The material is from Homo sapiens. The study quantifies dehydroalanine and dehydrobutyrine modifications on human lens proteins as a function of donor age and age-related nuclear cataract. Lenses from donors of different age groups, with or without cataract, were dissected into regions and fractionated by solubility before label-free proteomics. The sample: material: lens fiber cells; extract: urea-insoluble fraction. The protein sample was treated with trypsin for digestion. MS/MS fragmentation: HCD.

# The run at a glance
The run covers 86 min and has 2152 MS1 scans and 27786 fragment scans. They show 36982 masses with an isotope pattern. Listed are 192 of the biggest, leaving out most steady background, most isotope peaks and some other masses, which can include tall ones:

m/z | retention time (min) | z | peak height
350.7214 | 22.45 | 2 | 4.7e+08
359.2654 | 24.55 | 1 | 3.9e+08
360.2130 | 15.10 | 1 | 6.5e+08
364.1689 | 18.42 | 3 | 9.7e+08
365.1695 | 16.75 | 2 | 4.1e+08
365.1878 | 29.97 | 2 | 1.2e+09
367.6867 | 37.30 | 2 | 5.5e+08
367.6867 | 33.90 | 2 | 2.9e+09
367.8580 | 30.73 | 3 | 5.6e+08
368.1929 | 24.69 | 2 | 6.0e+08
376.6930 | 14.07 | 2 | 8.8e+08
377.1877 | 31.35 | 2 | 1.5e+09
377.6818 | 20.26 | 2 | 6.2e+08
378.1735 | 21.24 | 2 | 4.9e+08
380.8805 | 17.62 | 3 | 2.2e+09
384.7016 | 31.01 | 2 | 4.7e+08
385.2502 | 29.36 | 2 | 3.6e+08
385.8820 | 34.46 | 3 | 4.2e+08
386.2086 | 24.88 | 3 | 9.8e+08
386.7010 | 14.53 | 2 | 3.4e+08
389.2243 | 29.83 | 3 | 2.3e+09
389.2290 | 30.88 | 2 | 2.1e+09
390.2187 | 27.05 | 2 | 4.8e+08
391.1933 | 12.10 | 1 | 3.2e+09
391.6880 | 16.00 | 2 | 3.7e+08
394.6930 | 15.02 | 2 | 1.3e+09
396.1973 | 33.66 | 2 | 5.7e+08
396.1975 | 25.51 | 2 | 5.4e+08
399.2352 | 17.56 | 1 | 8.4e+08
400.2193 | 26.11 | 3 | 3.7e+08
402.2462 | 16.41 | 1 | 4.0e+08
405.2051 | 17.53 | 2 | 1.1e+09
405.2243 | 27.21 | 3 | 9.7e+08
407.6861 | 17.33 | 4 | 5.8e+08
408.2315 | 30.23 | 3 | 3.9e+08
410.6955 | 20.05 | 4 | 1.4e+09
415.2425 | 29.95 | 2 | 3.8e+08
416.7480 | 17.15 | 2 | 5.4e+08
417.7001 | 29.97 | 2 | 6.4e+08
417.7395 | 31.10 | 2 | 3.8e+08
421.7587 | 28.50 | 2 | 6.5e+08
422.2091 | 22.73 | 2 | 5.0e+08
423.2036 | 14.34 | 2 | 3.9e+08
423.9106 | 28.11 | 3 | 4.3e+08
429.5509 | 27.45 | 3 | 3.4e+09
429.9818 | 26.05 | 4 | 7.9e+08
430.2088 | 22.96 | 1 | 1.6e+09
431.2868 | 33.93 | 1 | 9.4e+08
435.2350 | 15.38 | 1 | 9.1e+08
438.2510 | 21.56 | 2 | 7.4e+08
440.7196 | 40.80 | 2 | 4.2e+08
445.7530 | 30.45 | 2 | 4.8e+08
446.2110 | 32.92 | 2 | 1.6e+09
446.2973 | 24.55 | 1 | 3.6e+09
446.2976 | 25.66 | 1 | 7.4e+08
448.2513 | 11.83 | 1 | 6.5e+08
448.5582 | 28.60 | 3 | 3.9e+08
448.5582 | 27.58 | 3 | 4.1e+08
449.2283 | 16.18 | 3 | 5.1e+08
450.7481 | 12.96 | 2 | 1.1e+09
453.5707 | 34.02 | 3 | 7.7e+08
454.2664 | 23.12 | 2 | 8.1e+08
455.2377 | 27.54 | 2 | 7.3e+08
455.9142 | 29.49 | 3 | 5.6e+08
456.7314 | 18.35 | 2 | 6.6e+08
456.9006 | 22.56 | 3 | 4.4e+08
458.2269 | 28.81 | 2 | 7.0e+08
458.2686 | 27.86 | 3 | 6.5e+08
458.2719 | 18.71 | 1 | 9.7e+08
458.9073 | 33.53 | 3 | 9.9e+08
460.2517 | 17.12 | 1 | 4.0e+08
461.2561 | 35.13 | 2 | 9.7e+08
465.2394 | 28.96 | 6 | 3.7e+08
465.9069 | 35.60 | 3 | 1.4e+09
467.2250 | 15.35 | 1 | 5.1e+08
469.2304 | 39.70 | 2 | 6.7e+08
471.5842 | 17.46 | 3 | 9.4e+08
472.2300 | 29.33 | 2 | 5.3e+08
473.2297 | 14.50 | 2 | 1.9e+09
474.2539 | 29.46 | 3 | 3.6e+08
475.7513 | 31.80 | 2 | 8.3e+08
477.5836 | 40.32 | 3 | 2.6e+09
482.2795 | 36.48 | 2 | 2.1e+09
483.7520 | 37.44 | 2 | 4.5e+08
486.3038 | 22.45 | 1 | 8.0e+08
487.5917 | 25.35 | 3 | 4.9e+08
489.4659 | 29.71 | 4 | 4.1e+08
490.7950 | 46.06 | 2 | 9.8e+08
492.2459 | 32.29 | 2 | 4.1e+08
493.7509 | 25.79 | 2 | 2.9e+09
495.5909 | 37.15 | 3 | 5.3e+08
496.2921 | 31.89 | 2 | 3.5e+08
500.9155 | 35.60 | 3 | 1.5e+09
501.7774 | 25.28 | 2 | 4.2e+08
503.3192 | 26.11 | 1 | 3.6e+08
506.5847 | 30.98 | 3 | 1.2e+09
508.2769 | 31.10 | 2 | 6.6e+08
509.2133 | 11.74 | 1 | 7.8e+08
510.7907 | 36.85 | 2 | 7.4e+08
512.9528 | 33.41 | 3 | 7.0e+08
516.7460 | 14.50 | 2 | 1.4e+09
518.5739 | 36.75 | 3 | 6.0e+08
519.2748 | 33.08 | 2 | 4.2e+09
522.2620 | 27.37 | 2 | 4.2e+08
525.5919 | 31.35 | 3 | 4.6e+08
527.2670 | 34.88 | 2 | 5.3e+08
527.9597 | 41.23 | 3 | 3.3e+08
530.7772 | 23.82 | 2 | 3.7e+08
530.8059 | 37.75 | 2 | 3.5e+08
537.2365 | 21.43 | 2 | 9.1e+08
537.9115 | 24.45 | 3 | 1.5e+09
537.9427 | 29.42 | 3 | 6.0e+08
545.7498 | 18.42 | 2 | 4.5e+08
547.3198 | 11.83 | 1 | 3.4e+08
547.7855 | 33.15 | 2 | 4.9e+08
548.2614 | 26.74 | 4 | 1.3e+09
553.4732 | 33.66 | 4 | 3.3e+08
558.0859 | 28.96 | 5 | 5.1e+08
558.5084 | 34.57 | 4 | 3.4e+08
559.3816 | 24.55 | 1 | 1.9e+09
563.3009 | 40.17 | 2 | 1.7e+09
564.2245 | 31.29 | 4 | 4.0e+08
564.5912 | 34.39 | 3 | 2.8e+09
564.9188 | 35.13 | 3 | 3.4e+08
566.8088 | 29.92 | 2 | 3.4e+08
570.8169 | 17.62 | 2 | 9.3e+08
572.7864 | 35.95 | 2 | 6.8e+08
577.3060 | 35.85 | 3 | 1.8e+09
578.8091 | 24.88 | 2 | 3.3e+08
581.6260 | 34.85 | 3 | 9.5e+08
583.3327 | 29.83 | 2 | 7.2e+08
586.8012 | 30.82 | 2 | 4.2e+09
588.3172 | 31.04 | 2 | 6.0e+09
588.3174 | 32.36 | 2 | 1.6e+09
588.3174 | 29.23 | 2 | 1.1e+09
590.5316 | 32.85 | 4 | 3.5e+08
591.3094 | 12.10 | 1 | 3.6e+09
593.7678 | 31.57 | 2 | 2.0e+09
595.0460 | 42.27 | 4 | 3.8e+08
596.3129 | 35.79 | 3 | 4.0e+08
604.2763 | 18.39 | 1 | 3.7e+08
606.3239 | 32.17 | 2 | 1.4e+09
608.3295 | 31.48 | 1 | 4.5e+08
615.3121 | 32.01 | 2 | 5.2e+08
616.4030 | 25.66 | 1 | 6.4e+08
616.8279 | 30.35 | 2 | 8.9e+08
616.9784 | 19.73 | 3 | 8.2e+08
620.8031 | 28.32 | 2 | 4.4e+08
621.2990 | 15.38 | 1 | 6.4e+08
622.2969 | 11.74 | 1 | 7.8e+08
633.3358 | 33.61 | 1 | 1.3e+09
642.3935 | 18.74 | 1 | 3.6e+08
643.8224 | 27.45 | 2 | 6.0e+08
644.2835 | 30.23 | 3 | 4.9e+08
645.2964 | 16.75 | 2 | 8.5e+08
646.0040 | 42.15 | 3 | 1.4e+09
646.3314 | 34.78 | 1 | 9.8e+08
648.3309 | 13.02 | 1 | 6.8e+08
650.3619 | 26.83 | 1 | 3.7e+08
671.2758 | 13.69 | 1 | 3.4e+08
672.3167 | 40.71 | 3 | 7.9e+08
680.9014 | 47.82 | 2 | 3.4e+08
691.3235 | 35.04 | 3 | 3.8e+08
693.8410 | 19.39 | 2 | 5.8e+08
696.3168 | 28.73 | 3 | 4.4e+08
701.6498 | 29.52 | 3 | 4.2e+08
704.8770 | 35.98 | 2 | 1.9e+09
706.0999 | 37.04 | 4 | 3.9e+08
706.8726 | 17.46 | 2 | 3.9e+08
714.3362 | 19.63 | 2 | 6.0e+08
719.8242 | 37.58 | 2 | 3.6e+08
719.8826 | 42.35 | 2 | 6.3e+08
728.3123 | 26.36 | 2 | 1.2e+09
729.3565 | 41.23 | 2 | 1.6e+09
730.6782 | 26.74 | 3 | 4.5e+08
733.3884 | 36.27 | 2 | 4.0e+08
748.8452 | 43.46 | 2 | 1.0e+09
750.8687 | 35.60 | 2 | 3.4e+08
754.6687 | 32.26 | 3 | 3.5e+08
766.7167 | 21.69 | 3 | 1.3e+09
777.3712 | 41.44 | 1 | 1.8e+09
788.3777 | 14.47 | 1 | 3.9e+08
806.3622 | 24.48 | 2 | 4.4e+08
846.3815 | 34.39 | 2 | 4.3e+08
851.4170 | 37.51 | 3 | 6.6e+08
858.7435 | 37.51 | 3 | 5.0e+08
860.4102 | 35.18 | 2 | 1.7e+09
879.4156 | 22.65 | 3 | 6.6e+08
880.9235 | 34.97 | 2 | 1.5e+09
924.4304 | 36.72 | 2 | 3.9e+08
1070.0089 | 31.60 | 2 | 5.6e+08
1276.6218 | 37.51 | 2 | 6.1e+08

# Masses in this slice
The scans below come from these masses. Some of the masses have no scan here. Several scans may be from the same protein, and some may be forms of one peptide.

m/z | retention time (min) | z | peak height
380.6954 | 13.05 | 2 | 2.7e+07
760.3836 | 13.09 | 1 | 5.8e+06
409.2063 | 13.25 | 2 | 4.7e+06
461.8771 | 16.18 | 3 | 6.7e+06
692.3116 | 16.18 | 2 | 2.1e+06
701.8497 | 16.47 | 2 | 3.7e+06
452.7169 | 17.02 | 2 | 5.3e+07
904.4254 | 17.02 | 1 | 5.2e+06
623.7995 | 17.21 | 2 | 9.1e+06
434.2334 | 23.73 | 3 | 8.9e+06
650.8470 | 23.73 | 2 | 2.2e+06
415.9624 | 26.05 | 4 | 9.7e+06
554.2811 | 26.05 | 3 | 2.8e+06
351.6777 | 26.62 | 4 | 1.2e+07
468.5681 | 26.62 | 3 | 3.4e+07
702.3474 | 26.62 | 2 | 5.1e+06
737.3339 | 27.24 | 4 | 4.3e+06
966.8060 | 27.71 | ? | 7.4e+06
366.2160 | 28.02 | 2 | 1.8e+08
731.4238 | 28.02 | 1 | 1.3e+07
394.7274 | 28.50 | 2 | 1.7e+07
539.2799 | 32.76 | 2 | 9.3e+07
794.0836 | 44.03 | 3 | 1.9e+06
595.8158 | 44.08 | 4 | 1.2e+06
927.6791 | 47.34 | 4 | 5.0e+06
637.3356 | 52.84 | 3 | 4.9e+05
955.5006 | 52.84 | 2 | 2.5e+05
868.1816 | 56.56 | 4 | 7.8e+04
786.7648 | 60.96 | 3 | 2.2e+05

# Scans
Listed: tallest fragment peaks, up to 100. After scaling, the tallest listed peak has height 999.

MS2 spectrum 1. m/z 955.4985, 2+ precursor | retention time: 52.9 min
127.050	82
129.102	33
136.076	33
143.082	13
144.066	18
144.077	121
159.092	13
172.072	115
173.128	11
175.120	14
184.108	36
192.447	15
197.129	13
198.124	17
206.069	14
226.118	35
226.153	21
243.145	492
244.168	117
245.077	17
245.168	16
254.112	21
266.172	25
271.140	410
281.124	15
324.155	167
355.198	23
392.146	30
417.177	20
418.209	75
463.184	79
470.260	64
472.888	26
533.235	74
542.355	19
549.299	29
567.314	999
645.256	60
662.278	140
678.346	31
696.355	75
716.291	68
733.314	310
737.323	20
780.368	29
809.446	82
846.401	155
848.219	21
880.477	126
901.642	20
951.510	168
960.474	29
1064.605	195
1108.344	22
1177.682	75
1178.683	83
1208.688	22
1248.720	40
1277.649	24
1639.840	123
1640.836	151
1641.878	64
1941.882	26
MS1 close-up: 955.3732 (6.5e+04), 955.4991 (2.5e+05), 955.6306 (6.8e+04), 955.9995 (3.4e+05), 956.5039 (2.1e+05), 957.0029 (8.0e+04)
Leading candidate: [+57.0215]-NVFDEAILAALEPPEPK
Match confidence: fairly high
Source protein: Cell division control protein 42 homolog (CDC42, P60953)
Fragment annotation:
129.102	y1-H2O
143.082	int. AA
144.077	a1
172.072	b1
226.153	y2-H2O
243.145	a2
244.168	y2
245.077	int. DE
254.112	b2-NH3
271.140	b2
324.155	int. EPP
355.198	y3-H2O
392.146	int. FDE
418.209	b3
463.184	int. FDEA
470.260	y4
533.235	b4
549.299	y5-H2O
567.314	y5
645.256	b5-NH3
662.278	b5
678.346	y6-H2O
696.355	y6
716.291	b6-NH3
733.314	b6
809.446	y7
846.401	b7
880.477	y8
951.510	y9
1064.605	y10
1177.682	y11
1178.683	y11 isotope
1248.720	y12

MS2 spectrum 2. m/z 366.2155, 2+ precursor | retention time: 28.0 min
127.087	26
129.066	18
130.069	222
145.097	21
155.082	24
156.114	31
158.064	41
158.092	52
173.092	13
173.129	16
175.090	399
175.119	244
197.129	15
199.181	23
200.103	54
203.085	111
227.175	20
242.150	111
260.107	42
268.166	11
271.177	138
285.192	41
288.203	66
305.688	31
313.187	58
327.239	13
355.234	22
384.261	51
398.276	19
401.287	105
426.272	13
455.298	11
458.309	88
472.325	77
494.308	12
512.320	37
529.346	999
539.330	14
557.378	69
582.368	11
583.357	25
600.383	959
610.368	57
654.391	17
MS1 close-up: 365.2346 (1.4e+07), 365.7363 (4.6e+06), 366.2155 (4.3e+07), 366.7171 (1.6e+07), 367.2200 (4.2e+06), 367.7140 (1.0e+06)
Leading candidate: MAGALLR
Match confidence: high
Source protein: Gap junction alpha-3 protein (GJA3, Q9Y6H8)
Fragment annotation:
129.066	int. AG
158.092	y1-NH3
175.090	a2
175.119	y1
199.181	int. LL-CO
200.103	int. AGA
203.085	b2
227.175	int. LL
242.150	int. GAL
260.107	b3
271.177	y2-NH3
288.203	y2
313.187	int. AGAL
355.234	int. GALL
384.261	y3-NH3
401.287	y3
455.298	y4-NH3
472.325	y4
512.320	y5-NH3
529.346	y5
583.357	y6-NH3
600.383	y6

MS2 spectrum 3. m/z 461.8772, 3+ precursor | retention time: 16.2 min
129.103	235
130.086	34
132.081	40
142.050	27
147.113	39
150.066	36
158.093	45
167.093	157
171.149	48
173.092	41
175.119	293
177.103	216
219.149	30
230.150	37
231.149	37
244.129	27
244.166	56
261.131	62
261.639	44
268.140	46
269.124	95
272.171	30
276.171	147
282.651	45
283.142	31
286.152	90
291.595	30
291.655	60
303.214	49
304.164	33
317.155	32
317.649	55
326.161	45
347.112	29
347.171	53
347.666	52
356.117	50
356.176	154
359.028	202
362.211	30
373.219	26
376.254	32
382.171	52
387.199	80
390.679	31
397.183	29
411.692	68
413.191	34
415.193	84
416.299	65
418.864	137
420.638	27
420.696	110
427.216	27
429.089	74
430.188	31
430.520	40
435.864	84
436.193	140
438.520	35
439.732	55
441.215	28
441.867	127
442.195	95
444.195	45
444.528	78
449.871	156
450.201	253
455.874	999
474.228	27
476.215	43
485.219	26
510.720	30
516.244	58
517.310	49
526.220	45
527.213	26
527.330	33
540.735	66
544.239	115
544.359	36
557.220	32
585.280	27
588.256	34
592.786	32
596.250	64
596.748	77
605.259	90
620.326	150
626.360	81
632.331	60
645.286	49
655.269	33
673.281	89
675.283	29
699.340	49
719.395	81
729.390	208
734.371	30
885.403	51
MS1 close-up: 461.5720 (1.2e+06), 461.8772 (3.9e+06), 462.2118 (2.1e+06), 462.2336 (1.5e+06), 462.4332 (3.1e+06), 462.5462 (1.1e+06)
Leading candidate: EREEEEQLKR with a calcium ion in place of two protons (+37.947 Da); the site is not settled
Match confidence: fairly high
Source protein: Gap junction alpha-3 protein (GJA3, Q9Y6H8)
Fragment annotation:
158.093	y1-NH3
175.119	y1
268.140	b2-H2O
269.124	b2-NH3
286.152	b2
303.214	y2
347.171	y5-H2O(2+)
347.666	y5-NH3(2+)
356.176	y5(2+)
387.199	a3
397.183	b3-H2O
411.692	y6-H2O(2+)
415.193	b3
416.299	y3
418.864	y9(3+)
420.638	b6(2+)
420.696	y6(2+)
455.874	precursor-H2O(3+)
476.215	y7-H2O(2+)
485.219	y7(2+)
516.244	a4
526.220	b4-H2O
527.213	b4-NH3
527.330	y4-NH3
540.735	y8-H2O(2+)
544.239	b4
544.359	y4
596.250	b9-H2O(2+)
596.748	b9-NH3(2+)
605.259	b9(2+)
645.286	a5
655.269	b5-H2O
673.281	b5

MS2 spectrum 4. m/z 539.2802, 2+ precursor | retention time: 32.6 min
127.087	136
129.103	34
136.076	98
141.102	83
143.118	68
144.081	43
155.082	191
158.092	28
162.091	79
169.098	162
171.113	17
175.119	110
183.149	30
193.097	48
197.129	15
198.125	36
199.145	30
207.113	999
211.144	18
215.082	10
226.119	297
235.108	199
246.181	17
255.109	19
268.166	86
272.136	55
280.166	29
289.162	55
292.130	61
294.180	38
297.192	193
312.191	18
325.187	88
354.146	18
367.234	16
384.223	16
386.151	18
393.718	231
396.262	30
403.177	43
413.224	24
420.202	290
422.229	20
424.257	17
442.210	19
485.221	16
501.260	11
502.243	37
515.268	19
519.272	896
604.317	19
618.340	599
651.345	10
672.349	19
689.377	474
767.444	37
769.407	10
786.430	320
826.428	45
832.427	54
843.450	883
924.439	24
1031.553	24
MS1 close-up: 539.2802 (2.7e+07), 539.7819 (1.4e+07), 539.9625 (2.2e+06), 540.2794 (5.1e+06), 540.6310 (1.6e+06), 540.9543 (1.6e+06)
Leading candidate: SFGPAVVMNR
Match confidence: high
Source protein: Aquaporin-5 (AQP5, P55064)
Fragment annotation:
127.087	int. GP-CO
141.102	int. PA-CO
143.118	int. AV-CO
155.082	int. GP
158.092	y1-NH3
169.098	int. PA
171.113	int. AV
175.119	y1
199.145	int. VV
207.113	a2
226.119	int. GPA
235.108	b2
268.166	int. PAV
272.136	y2-NH3
289.162	y2
292.130	b3
325.187	int. GPAV
367.234	int. PAVV
393.718	y7(2+)
403.177	y3-NH3
420.202	y3
422.229	y8(2+)
442.210	b5-H2O
501.260	y4-H2O
502.243	y4-NH3
519.272	y4
618.340	y5
672.349	y6-NH3
689.377	y6
769.407	y7-NH3
786.430	y7
826.428	y8-NH3
843.450	y8

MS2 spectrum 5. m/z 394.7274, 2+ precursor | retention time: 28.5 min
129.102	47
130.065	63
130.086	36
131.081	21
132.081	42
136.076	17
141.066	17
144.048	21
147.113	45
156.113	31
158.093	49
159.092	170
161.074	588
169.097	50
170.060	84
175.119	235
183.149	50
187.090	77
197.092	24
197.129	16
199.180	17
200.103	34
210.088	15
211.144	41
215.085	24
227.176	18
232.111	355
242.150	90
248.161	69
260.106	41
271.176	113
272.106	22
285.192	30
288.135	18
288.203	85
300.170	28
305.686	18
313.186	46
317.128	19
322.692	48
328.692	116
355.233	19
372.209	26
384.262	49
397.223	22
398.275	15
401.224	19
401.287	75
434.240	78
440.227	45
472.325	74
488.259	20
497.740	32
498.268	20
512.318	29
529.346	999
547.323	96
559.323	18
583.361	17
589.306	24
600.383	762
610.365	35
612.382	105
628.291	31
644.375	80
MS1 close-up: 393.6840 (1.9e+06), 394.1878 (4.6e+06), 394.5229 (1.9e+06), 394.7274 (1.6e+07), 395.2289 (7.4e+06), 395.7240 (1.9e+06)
Relative to scan 2, the neutral mass is about 57.02 Da heavier. Shared peaks include scan 2's y1, y2, y3, y4, y5 and y6. Moved by the same mass: that scan's b2 to 260.106, b3 to 317.128.
Leading candidate: [+57.0215]-MAGALLR
Match confidence: fairly high
Source protein: Gap junction alpha-3 protein (GJA3, Q9Y6H8)
Fragment annotation:
158.093	y1-NH3
161.074	a1
175.119	y1
199.180	int. LL-CO
200.103	int. AGA
227.176	int. LL
232.111	a2
242.150	int. GAL
260.106	b2
271.176	y2-NH3
288.203	y2
313.186	int. AGAL
317.128	b3
355.233	int. GALL
384.262	y3-NH3
401.287	y3
472.325	y4
512.318	y5-NH3
529.346	y5
583.361	y6-NH3
600.383	y6

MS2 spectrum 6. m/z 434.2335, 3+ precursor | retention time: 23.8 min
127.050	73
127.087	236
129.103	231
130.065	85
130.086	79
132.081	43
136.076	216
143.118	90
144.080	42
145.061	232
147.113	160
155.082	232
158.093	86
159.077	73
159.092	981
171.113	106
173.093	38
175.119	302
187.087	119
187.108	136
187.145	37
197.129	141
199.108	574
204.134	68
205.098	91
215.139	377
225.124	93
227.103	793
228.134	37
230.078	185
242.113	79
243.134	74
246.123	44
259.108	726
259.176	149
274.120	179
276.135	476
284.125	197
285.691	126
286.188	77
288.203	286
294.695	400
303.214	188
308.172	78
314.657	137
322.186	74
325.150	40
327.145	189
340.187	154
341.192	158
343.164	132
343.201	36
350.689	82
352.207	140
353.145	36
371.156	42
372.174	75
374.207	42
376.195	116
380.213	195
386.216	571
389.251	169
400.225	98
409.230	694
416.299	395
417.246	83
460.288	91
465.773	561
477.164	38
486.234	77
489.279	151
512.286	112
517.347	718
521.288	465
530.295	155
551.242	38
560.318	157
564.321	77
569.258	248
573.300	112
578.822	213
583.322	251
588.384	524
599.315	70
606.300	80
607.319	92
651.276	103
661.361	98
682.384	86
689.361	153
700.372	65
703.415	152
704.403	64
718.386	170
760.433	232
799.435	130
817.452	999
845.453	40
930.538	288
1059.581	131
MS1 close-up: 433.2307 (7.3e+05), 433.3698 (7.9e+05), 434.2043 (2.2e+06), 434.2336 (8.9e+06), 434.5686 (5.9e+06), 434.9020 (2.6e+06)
Leading candidate: SGPELGGDATIRK
Match confidence: high
Source protein: Mineralization regulator ANKH (ANKH, Q9HCJ1)
Fragment annotation:
127.050	b2-H2O
129.103	y1-H2O
130.086	y1-NH3
145.061	b2
147.113	y1
228.134	int. LGG
230.078	int. GGD
242.113	b3
259.176	y4(2+)
284.125	int. GPE
285.691	y5-H2O(2+)
286.188	y2-NH3
294.695	y5(2+)
303.214	y2
340.187	int. PEL
343.164	a4
343.201	y6-H2O(2+)
352.207	y6(2+)
353.145	b4-H2O
371.156	b4
386.216	y11(3+)
400.225	y8-H2O(2+)
409.230	y8(2+)
416.299	y3
465.773	y9(2+)
517.347	y4
521.288	y10-H2O(2+)
530.295	y10(2+)
569.258	int. PELGGD
578.822	y11(2+)
588.384	y5
703.415	y6
760.433	y7
799.435	y8-H2O
817.452	y8
930.538	y9
1059.581	y10

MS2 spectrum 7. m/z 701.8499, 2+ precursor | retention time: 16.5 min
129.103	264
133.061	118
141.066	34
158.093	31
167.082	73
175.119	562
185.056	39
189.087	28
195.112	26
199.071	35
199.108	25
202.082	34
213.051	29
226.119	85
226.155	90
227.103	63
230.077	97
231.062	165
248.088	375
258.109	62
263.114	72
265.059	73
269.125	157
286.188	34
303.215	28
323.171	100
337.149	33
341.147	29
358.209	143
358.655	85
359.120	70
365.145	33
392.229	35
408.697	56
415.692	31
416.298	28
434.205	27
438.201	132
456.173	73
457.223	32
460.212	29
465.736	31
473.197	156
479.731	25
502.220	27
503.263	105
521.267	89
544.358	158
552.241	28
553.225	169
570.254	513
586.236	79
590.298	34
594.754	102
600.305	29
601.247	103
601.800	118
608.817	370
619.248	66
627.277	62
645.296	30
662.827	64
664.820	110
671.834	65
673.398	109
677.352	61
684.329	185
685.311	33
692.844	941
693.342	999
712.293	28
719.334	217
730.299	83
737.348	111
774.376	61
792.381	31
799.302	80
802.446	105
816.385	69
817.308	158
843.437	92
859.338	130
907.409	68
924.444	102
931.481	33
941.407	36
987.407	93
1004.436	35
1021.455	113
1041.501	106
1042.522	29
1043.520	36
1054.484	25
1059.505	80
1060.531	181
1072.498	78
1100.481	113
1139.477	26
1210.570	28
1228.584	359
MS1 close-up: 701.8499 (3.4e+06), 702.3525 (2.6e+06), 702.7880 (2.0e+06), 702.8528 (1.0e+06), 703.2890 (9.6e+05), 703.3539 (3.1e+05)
Relative to scan 3, the neutral mass is about 19.08 Da heavier. Recurring here: scan 3's y1, y2, y3 and y4.
Leading candidate: E[+57.0215]REEEEQLKR
Match confidence: medium
Source protein: Gap junction alpha-3 protein (GJA3, Q9Y6H8), if the peptide is right
Fragment annotation:
158.093	y1-NH3
175.119	y1
258.109	int. EQ
286.188	y2-NH3
303.215	y2
416.298	y3
544.358	y4
600.305	y9-NH3(2+)
601.247	b4
608.817	y9(2+)
673.398	y5
692.844	precursor-H2O(2+)
693.342	precursor-NH3(2+)
712.293	b5-H2O
730.299	b5
802.446	y6
859.338	b6
931.481	y7
987.407	b7
1042.522	y8-H2O
1043.520	y8-NH3
1060.531	y8
1100.481	b8
1210.570	b9-H2O
1228.584	b9

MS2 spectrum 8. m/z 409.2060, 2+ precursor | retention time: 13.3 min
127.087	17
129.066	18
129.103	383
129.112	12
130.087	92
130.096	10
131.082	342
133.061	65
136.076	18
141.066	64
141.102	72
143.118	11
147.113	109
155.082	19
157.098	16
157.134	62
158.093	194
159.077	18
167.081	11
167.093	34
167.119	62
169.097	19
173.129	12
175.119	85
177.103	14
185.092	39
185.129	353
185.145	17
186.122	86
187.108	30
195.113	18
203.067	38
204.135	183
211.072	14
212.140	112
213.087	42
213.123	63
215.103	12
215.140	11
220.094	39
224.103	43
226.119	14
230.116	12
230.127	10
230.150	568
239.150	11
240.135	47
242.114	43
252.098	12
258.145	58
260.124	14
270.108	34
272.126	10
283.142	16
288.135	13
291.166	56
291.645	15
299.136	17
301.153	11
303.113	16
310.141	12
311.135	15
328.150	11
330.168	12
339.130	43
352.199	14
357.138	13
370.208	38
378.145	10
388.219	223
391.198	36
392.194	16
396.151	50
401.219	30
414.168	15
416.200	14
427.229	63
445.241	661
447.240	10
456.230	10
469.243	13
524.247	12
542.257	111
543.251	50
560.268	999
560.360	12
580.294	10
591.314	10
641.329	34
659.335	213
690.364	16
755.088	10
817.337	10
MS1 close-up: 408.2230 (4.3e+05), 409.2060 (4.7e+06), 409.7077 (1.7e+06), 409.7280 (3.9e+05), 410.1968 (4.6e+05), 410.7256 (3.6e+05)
Leading candidate: [+57.0215]-TVDGPSGK
Match confidence: fairly high
Source protein: Glyceraldehyde-3-phosphate dehydrogenase (GAPDH, P04406)
Fragment annotation:
127.087	int. GP-CO
129.103	y1-H2O
130.087	y1-NH3
131.082	a1
147.113	y1
155.082	int. GP
157.098	int. PS-CO
159.077	b1
167.081	int. PS-H2O
185.092	int. PS
186.122	y2-H2O
187.108	y2-NH3
204.135	y2
215.103	int. VD
224.103	int. GPS-H2O
230.150	a2
240.135	b2-H2O
242.114	int. GPS
258.145	b2
270.108	int. DGP
272.126	y6-NH3(2+)
291.166	y3
299.136	int. GPSG
357.138	int. DGPS
370.208	y4-H2O
388.219	y4
427.229	y5-H2O
445.241	y5
542.257	y6-H2O
560.268	y6
641.329	y7-H2O
659.335	y7

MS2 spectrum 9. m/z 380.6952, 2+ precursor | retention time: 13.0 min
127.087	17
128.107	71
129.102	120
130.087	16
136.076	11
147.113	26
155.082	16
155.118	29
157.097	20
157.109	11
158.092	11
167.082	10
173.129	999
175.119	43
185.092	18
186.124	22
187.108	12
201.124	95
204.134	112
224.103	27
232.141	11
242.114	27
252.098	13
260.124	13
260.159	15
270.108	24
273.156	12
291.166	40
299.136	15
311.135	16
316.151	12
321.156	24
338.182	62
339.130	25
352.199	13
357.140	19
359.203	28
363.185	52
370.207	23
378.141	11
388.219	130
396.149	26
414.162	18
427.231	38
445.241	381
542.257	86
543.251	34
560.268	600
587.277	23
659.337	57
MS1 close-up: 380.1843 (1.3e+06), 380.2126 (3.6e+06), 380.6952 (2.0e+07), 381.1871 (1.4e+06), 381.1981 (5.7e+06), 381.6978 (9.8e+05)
Relative to scan 8, this peptide measures about 57.02 Da lighter. Recurring here: scan 8's y1, y2, y3, y4, y5, y6 and y7. Shifted by that mass: that scan's b2 to 201.124.
Leading candidate: TVDGPSGK
Match confidence: high
Source protein: Glyceraldehyde-3-phosphate dehydrogenase (GAPDH, P04406)
Fragment annotation:
127.087	int. GP-CO
129.102	y1-H2O
130.087	y1-NH3
147.113	y1
155.082	int. GP
157.097	int. PS-CO
167.082	int. PS-H2O
173.129	a2
185.092	int. PS
186.124	y2-H2O
187.108	y2-NH3
201.124	b2
204.134	y2
224.103	int. GPS-H2O
242.114	int. GPS
270.108	int. DGP
273.156	y3-H2O
291.166	y3
299.136	int. GPSG
316.151	b3
357.140	int. DGPS
370.207	y4-H2O
388.219	y4
427.231	y5-H2O
445.241	y5
542.257	y6-H2O
560.268	y6
659.337	y7

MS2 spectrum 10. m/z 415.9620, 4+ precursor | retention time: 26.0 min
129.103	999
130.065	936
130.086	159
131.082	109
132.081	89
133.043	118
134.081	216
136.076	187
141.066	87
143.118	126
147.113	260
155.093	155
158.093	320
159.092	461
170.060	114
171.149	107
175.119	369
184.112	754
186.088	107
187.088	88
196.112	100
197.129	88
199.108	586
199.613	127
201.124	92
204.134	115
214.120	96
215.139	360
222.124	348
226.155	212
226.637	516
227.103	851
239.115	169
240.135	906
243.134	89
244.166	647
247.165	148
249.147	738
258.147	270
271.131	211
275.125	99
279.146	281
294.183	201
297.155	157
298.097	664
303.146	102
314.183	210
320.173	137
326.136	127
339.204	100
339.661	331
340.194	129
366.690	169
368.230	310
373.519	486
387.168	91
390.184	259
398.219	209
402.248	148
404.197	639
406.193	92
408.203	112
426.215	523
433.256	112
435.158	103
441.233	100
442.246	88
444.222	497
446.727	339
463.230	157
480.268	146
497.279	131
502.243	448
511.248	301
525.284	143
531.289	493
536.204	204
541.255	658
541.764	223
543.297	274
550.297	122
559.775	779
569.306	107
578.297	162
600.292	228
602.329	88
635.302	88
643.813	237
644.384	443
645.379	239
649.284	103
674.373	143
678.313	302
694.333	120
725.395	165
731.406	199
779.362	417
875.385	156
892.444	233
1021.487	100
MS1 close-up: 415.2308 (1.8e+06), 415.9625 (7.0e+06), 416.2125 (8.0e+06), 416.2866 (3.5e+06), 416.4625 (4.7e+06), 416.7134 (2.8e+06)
Leading candidate: EKWVPEITHHC[+57.0215]PK
Match confidence: high
Source protein: Cell division control protein 42 homolog (CDC42, P60953)
Fragment annotation:
129.103	y1-H2O
130.086	y1-NH3
133.043	imm. C(cam)
147.113	y1
159.092	imm. W
226.155	y2-H2O
240.135	b2-H2O
244.166	y2
258.147	b2
271.131	y4(2+)
339.661	y5(2+)
373.519	y9(3+)
387.168	y3-NH3
390.184	y6(2+)
404.197	y3
426.215	b3-H2O
435.158	int. HHC[+57.0215]
441.233	int. PEIT
444.222	b3
446.727	y7(2+)
502.243	y8-H2O(2+)
511.248	y8(2+)
525.284	b4-H2O
536.204	int. THHC[+57.0215]
541.255	y4
543.297	b4
559.775	y9(2+)
578.297	int. PEITH
678.313	y5
779.362	y6
892.444	y7
1021.487	y8

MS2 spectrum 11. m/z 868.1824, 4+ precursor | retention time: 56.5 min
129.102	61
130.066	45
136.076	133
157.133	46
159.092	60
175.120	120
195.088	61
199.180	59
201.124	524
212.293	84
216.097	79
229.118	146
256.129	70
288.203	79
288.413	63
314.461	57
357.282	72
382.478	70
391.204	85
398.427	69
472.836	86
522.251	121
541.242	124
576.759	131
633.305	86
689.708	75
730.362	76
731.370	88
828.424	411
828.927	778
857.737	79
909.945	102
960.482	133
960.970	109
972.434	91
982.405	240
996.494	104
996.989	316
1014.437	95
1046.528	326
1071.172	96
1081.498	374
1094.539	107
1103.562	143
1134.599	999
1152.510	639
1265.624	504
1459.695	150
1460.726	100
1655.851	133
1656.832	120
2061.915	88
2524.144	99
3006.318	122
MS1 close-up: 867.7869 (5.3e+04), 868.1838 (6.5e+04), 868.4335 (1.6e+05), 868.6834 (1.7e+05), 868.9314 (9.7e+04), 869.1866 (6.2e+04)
Leading candidate: DLGGSSAATEAVAILTATYPVGHMPYGWLTEIR and a sodium ion in place of a proton (+21.982 Da), position not fixed by the fragments
Match confidence: low
Source protein: Mineralization regulator ANKH (ANKH, Q9HCJ1), if the peptide is right
Fragment annotation:
136.076	imm. Y
159.092	imm. W
175.120	y1
195.088	int. GH
201.124	a2
229.118	b2
288.203	y2
522.251	int. PVGHM
730.362	y12(2+)
828.424	y14(2+)
828.927	y14(2+) isotope
909.945	y15(2+)
960.482	y16(2+)
982.405	b11
1046.528	y18(2+)
1081.498	b12
1094.539	y19-NH3(2+)
1134.599	y9
1152.510	b13
1265.624	y10
1459.695	y12
1655.851	y14

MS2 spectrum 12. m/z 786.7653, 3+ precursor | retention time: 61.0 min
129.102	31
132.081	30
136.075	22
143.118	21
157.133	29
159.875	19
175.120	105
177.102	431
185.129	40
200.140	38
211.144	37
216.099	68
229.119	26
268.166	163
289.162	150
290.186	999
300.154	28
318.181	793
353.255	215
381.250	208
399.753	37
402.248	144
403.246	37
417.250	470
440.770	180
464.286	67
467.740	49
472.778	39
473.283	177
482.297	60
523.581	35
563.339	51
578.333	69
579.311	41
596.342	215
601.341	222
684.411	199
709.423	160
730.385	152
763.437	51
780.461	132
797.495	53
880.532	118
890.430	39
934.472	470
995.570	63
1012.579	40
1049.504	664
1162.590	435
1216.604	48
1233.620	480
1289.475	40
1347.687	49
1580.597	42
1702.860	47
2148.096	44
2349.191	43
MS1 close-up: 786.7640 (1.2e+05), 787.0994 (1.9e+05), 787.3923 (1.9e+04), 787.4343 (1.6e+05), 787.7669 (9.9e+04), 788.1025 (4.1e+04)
Leading candidate: [+57.0215]-FLVPLGITNIAIDFGEQALNR
Match confidence: medium
Source protein: Mineralization regulator ANKH (ANKH, Q9HCJ1), if the peptide is right
Fragment annotation:
157.133	int. IA-CO
175.120	y1
177.102	a1
185.129	int. IA
211.144	int. PL
216.099	int. TN
229.119	int. ID
268.166	int. PLG
289.162	y2
290.186	a2
300.154	int. AID
318.181	b2
381.250	int. PLGI
402.248	y3
417.250	b3
467.740	y8(2+)
473.283	y4
482.297	int. PLGIT
596.342	int. PLGITN
601.341	y5
684.411	b6
730.385	y6
797.495	b7
880.532	b8-H2O
934.472	y8
995.570	b9-NH3
1012.579	b9
1049.504	y9
1162.590	y10
1216.604	y11-NH3
1233.620	y11

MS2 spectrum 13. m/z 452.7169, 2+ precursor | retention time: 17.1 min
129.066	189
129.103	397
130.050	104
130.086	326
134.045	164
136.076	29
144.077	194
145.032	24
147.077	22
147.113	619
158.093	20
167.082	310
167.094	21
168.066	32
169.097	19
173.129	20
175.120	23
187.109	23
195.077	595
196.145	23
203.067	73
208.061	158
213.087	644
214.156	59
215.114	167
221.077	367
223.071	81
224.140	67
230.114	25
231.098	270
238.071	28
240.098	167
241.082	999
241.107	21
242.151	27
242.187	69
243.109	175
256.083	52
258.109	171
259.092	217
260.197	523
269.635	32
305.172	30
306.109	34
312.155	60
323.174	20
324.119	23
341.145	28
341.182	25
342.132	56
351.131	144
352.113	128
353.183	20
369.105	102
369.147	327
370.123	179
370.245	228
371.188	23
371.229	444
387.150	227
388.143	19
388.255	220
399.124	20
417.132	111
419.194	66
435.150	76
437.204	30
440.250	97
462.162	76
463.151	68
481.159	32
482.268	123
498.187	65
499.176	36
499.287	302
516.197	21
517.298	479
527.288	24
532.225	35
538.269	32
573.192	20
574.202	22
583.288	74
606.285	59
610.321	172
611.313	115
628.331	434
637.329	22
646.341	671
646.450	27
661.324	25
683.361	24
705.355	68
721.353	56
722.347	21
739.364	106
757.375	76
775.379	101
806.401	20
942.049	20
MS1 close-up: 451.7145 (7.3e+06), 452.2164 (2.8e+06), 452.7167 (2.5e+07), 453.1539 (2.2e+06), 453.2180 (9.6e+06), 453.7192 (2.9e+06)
Leading candidate: EEEEQLK
Match confidence: high
Source protein: Gap junction alpha-3 protein (GJA3, Q9Y6H8) (or a close relative)
Fragment annotation:
129.103	y1-H2O
130.086	y1-NH3
147.113	y1
214.156	int. QL-CO
230.114	int. EQ-CO
231.098	a2
240.098	int. EQ-H2O
241.082	b2-H2O
242.151	int. QL
242.187	y2-H2O
258.109	int. EQ
259.092	b2
260.197	y2
370.123	b3-H2O
370.245	y3-H2O
371.229	y3-NH3
387.150	int. EEQ
388.255	y3
499.287	y4-H2O
516.197	int. EEEQ
517.298	y4
628.331	y5-H2O
646.341	y5
757.375	y6-H2O
775.379	y6

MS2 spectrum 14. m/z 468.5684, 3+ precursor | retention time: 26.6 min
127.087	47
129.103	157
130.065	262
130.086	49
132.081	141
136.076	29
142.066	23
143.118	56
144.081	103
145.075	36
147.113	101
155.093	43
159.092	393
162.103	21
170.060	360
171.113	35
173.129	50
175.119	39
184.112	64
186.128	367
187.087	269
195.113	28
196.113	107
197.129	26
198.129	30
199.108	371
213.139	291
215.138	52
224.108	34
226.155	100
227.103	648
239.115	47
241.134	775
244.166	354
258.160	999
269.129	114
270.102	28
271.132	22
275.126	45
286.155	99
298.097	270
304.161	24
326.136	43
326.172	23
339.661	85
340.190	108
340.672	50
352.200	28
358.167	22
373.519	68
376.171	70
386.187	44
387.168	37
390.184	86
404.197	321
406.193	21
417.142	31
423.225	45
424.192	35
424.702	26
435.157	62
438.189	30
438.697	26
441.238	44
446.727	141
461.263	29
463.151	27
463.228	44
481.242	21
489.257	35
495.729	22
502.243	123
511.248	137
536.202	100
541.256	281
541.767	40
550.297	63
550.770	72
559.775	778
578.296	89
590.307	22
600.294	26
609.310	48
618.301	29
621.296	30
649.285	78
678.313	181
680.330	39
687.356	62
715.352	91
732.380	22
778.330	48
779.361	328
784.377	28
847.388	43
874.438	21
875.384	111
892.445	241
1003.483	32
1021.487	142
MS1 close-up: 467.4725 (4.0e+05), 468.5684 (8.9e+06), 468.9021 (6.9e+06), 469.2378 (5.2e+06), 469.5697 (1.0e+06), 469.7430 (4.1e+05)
Relative to scan 10, this peptide measures about 257.14 Da lighter. Shared peaks include that scan's y6, y6(2+), y7, y7(2+), y8, y8(2+), y9(2+) and y9(3+). Shifted by that mass: that scan's b4 to 286.155 (b2 here).
Leading candidate: WVPEITHHC[+57.0215]PK
Match confidence: high
Source protein: Cell division control protein 42 homolog (CDC42, P60953)
Fragment annotation:
129.103	y1-H2O
130.086	y1-NH3
147.113	y1
159.092	imm. W
197.129	int. VP
199.108	int. PE-CO
215.138	int. IT
226.155	y2-H2O
227.103	int. PE
239.115	int. TH
244.166	y2
258.160	a2
270.102	int. HC[+57.0215]-CO
271.132	y4(2+)
275.126	int. HH
286.155	b2
298.097	int. HC[+57.0215]
326.172	int. VPE
339.661	y5(2+)
340.190	int. PEI
352.200	int. ITH
373.519	y9(3+)
376.171	int. THH
386.187	y3-H2O
387.168	y3-NH3
390.184	y6(2+)
404.197	y3
435.157	int. HHC[+57.0215]
441.238	int. PEIT
446.727	y7(2+)
481.242	int. EITH
489.257	int. ITHH
502.243	y8-H2O(2+)
511.248	y8(2+)
536.202	int. THHC[+57.0215]
541.256	y4
550.770	y9-H2O(2+)
559.775	y9(2+)
578.296	int. PEITH
609.310	y10(2+)
678.313	y5
715.352	int. PEITHH
779.361	y6
874.438	y7-H2O
892.445	y7
1003.483	y8-H2O
1021.487	y8

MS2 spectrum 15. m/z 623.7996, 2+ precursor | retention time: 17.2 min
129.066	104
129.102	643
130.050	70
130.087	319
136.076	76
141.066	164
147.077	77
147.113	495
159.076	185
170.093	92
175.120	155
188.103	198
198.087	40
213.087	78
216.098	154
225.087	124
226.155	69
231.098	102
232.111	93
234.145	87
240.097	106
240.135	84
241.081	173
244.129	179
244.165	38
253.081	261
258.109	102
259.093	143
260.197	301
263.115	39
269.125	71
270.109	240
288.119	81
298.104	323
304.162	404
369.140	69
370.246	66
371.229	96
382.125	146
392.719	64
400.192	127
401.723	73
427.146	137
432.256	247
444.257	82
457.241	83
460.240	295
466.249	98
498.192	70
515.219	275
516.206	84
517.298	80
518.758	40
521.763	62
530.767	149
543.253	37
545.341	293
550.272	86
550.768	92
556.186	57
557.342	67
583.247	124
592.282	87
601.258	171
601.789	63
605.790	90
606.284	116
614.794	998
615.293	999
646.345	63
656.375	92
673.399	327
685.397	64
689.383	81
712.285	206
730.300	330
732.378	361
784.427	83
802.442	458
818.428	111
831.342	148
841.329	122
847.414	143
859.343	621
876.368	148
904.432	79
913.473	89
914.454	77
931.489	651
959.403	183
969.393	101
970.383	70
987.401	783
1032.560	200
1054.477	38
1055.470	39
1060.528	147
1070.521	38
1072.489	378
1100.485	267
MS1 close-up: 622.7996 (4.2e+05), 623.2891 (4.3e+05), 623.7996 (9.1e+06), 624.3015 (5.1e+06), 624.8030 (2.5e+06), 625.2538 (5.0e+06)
Against scan 13, the neutral mass is about 342.17 Da heavier. The peaks in common include that scan's y1, y2, y4 and y5. Moved by the same mass: scan 13's b2 to 601.258 (b4 here).
Leading candidate: E[+57.0215]REEEEQLK
Match confidence: low
Alternative assignments: [+57.0215]-EREEEEQLK [very low]
Source protein: Gap junction alpha-3 protein (GJA3, Q9Y6H8)
Fragment annotation (top candidate):
129.102	y1-H2O
130.087	y1-NH3
147.113	y1
159.076	a1
260.197	y2
370.246	y3-H2O
371.229	y3-NH3
517.298	y4
521.763	y8-H2O(2+)
530.767	y8(2+)
583.247	b4-H2O
601.258	b4
614.794	precursor-H2O(2+)
615.293	precursor-H2O(2+) isotope
646.345	y5
712.285	b5-H2O
730.300	b5
841.329	b6-H2O
859.343	b6
904.432	y7
959.403	a7
969.393	b7-H2O
970.383	b7-NH3
987.401	b7
1060.528	y8
1072.489	a8
1100.485	b8

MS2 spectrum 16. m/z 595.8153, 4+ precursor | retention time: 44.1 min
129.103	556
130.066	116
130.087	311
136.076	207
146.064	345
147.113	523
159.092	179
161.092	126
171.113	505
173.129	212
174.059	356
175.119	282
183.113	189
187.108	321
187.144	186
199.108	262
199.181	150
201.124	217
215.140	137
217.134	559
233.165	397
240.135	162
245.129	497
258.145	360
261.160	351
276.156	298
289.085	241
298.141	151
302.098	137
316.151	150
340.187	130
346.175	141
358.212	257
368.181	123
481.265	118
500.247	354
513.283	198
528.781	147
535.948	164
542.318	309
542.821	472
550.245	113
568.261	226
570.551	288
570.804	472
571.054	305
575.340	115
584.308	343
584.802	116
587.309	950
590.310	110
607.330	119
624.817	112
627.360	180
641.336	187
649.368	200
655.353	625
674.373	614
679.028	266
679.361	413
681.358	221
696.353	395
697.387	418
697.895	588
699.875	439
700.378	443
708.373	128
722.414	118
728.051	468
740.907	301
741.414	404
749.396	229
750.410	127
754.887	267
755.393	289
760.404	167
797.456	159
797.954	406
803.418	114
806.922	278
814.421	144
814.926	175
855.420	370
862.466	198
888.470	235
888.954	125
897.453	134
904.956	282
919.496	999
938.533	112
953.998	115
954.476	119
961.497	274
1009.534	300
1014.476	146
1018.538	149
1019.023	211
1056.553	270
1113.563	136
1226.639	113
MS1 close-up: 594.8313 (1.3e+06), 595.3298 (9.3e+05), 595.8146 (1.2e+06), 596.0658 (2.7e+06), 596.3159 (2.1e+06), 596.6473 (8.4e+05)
Leading candidate: TPFLLVGTQIDLRDDPSTIEK, carrying a sodium ion in place of a proton (+21.982 Da) at an undetermined site
Match confidence: fairly high
Source protein: Cell division control protein 42 homolog (CDC42, P60953)
Fragment annotation:
129.103	y1-H2O
130.087	y1-NH3
147.113	y1
171.113	a2
199.108	b2
258.145	y2-H2O
276.156	y2
346.175	b3
358.212	int. PFL
500.247	int. LRDD
570.551	y20(4+)
570.804	y20(4+) isotope
571.054	y20(4+) 2nd isotope
587.309	y10(2+)
641.336	y17(3+)
674.373	y6
679.028	y18(3+)
679.361	y18(3+) isotope
728.051	y19(3+)
760.404	y20(3+)
855.420	y15(2+)
904.956	y16(2+)
961.497	y17(2+)
1009.534	y18-NH3(2+)

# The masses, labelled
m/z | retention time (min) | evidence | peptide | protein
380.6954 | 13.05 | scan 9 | TVDGPSGK | GAPDH
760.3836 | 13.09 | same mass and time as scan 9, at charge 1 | TVDGPSGK | GAPDH
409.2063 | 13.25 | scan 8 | [+57.0215]-TVDGPSGK | GAPDH
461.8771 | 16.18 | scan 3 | EREEEEQLKR, carrying a calcium ion in place of two protons (+37.947 Da) at an undetermined site | GJA3
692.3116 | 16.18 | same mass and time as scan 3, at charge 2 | EREEEEQLKR plus a calcium ion in place of two protons (+37.947 Da), site not determined | GJA3
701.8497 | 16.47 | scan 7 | E[+57.0215]REEEEQLKR (uncertain) | GJA3, if the peptide is right
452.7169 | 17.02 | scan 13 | EEEEQLK | GJA3 (or a close relative)
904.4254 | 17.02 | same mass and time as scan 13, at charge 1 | EEEEQLK | GJA3 (or a close relative)
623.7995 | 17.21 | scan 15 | E[+57.0215]REEEEQLK (site uncertain) | GJA3
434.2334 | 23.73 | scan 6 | SGPELGGDATIRK | ANKH
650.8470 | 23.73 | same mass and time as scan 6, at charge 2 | SGPELGGDATIRK | ANKH
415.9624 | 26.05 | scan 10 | EKWVPEITHHC[+57.0215]PK | CDC42
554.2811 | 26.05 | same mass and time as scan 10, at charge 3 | EKWVPEITHHC[+57.0215]PK | CDC42
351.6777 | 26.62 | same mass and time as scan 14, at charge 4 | WVPEITHHC[+57.0215]PK | CDC42
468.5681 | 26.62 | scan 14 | WVPEITHHC[+57.0215]PK | CDC42
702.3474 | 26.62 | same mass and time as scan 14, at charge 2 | WVPEITHHC[+57.0215]PK | CDC42
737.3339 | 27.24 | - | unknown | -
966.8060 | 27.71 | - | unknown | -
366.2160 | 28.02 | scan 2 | MAGALLR | GJA3
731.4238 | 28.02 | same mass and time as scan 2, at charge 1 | MAGALLR | GJA3
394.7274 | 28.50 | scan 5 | [+57.0215]-MAGALLR | GJA3
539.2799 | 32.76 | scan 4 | SFGPAVVMNR | AQP5
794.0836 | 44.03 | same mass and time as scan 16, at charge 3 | TPFLLVGTQIDLRDDPSTIEK with a sodium ion in place of a proton (+21.982 Da) (unlocalised) | CDC42
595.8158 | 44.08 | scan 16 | TPFLLVGTQIDLRDDPSTIEK, carrying a sodium ion in place of a proton (+21.982 Da) at an undetermined site | CDC42
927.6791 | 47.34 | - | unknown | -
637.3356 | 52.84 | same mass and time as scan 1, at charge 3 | [+57.0215]-NVFDEAILAALEPPEPK | CDC42
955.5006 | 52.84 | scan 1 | [+57.0215]-NVFDEAILAALEPPEPK | CDC42
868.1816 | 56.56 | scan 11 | DLGGSSAATEAVAILTATYPVGHMPYGWLTEIR plus a sodium ion in place of a proton (+21.982 Da), site not determined (only a guess) | ANKH, if the peptide is right
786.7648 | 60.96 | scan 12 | [+57.0215]-FLVPLGITNIAIDFGEQALNR (uncertain) | ANKH, if the peptide is right

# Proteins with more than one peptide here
- Scans 1, 10, 14 and 16: 4 peptides of Cell division control protein 42 homolog (CDC42, P60953). These scans cover residues 95-128 and 167-183 of its 191 residues.
- Scans 2, 3, 5, 13 and 15: 4 peptides of Gap junction alpha-3 protein (GJA3, Q9Y6H8). These scans cover residues 108-117 and 141-147 of its 435 residues. 1 of the peptides could also come from a close relative. Scan 7 may belong here too.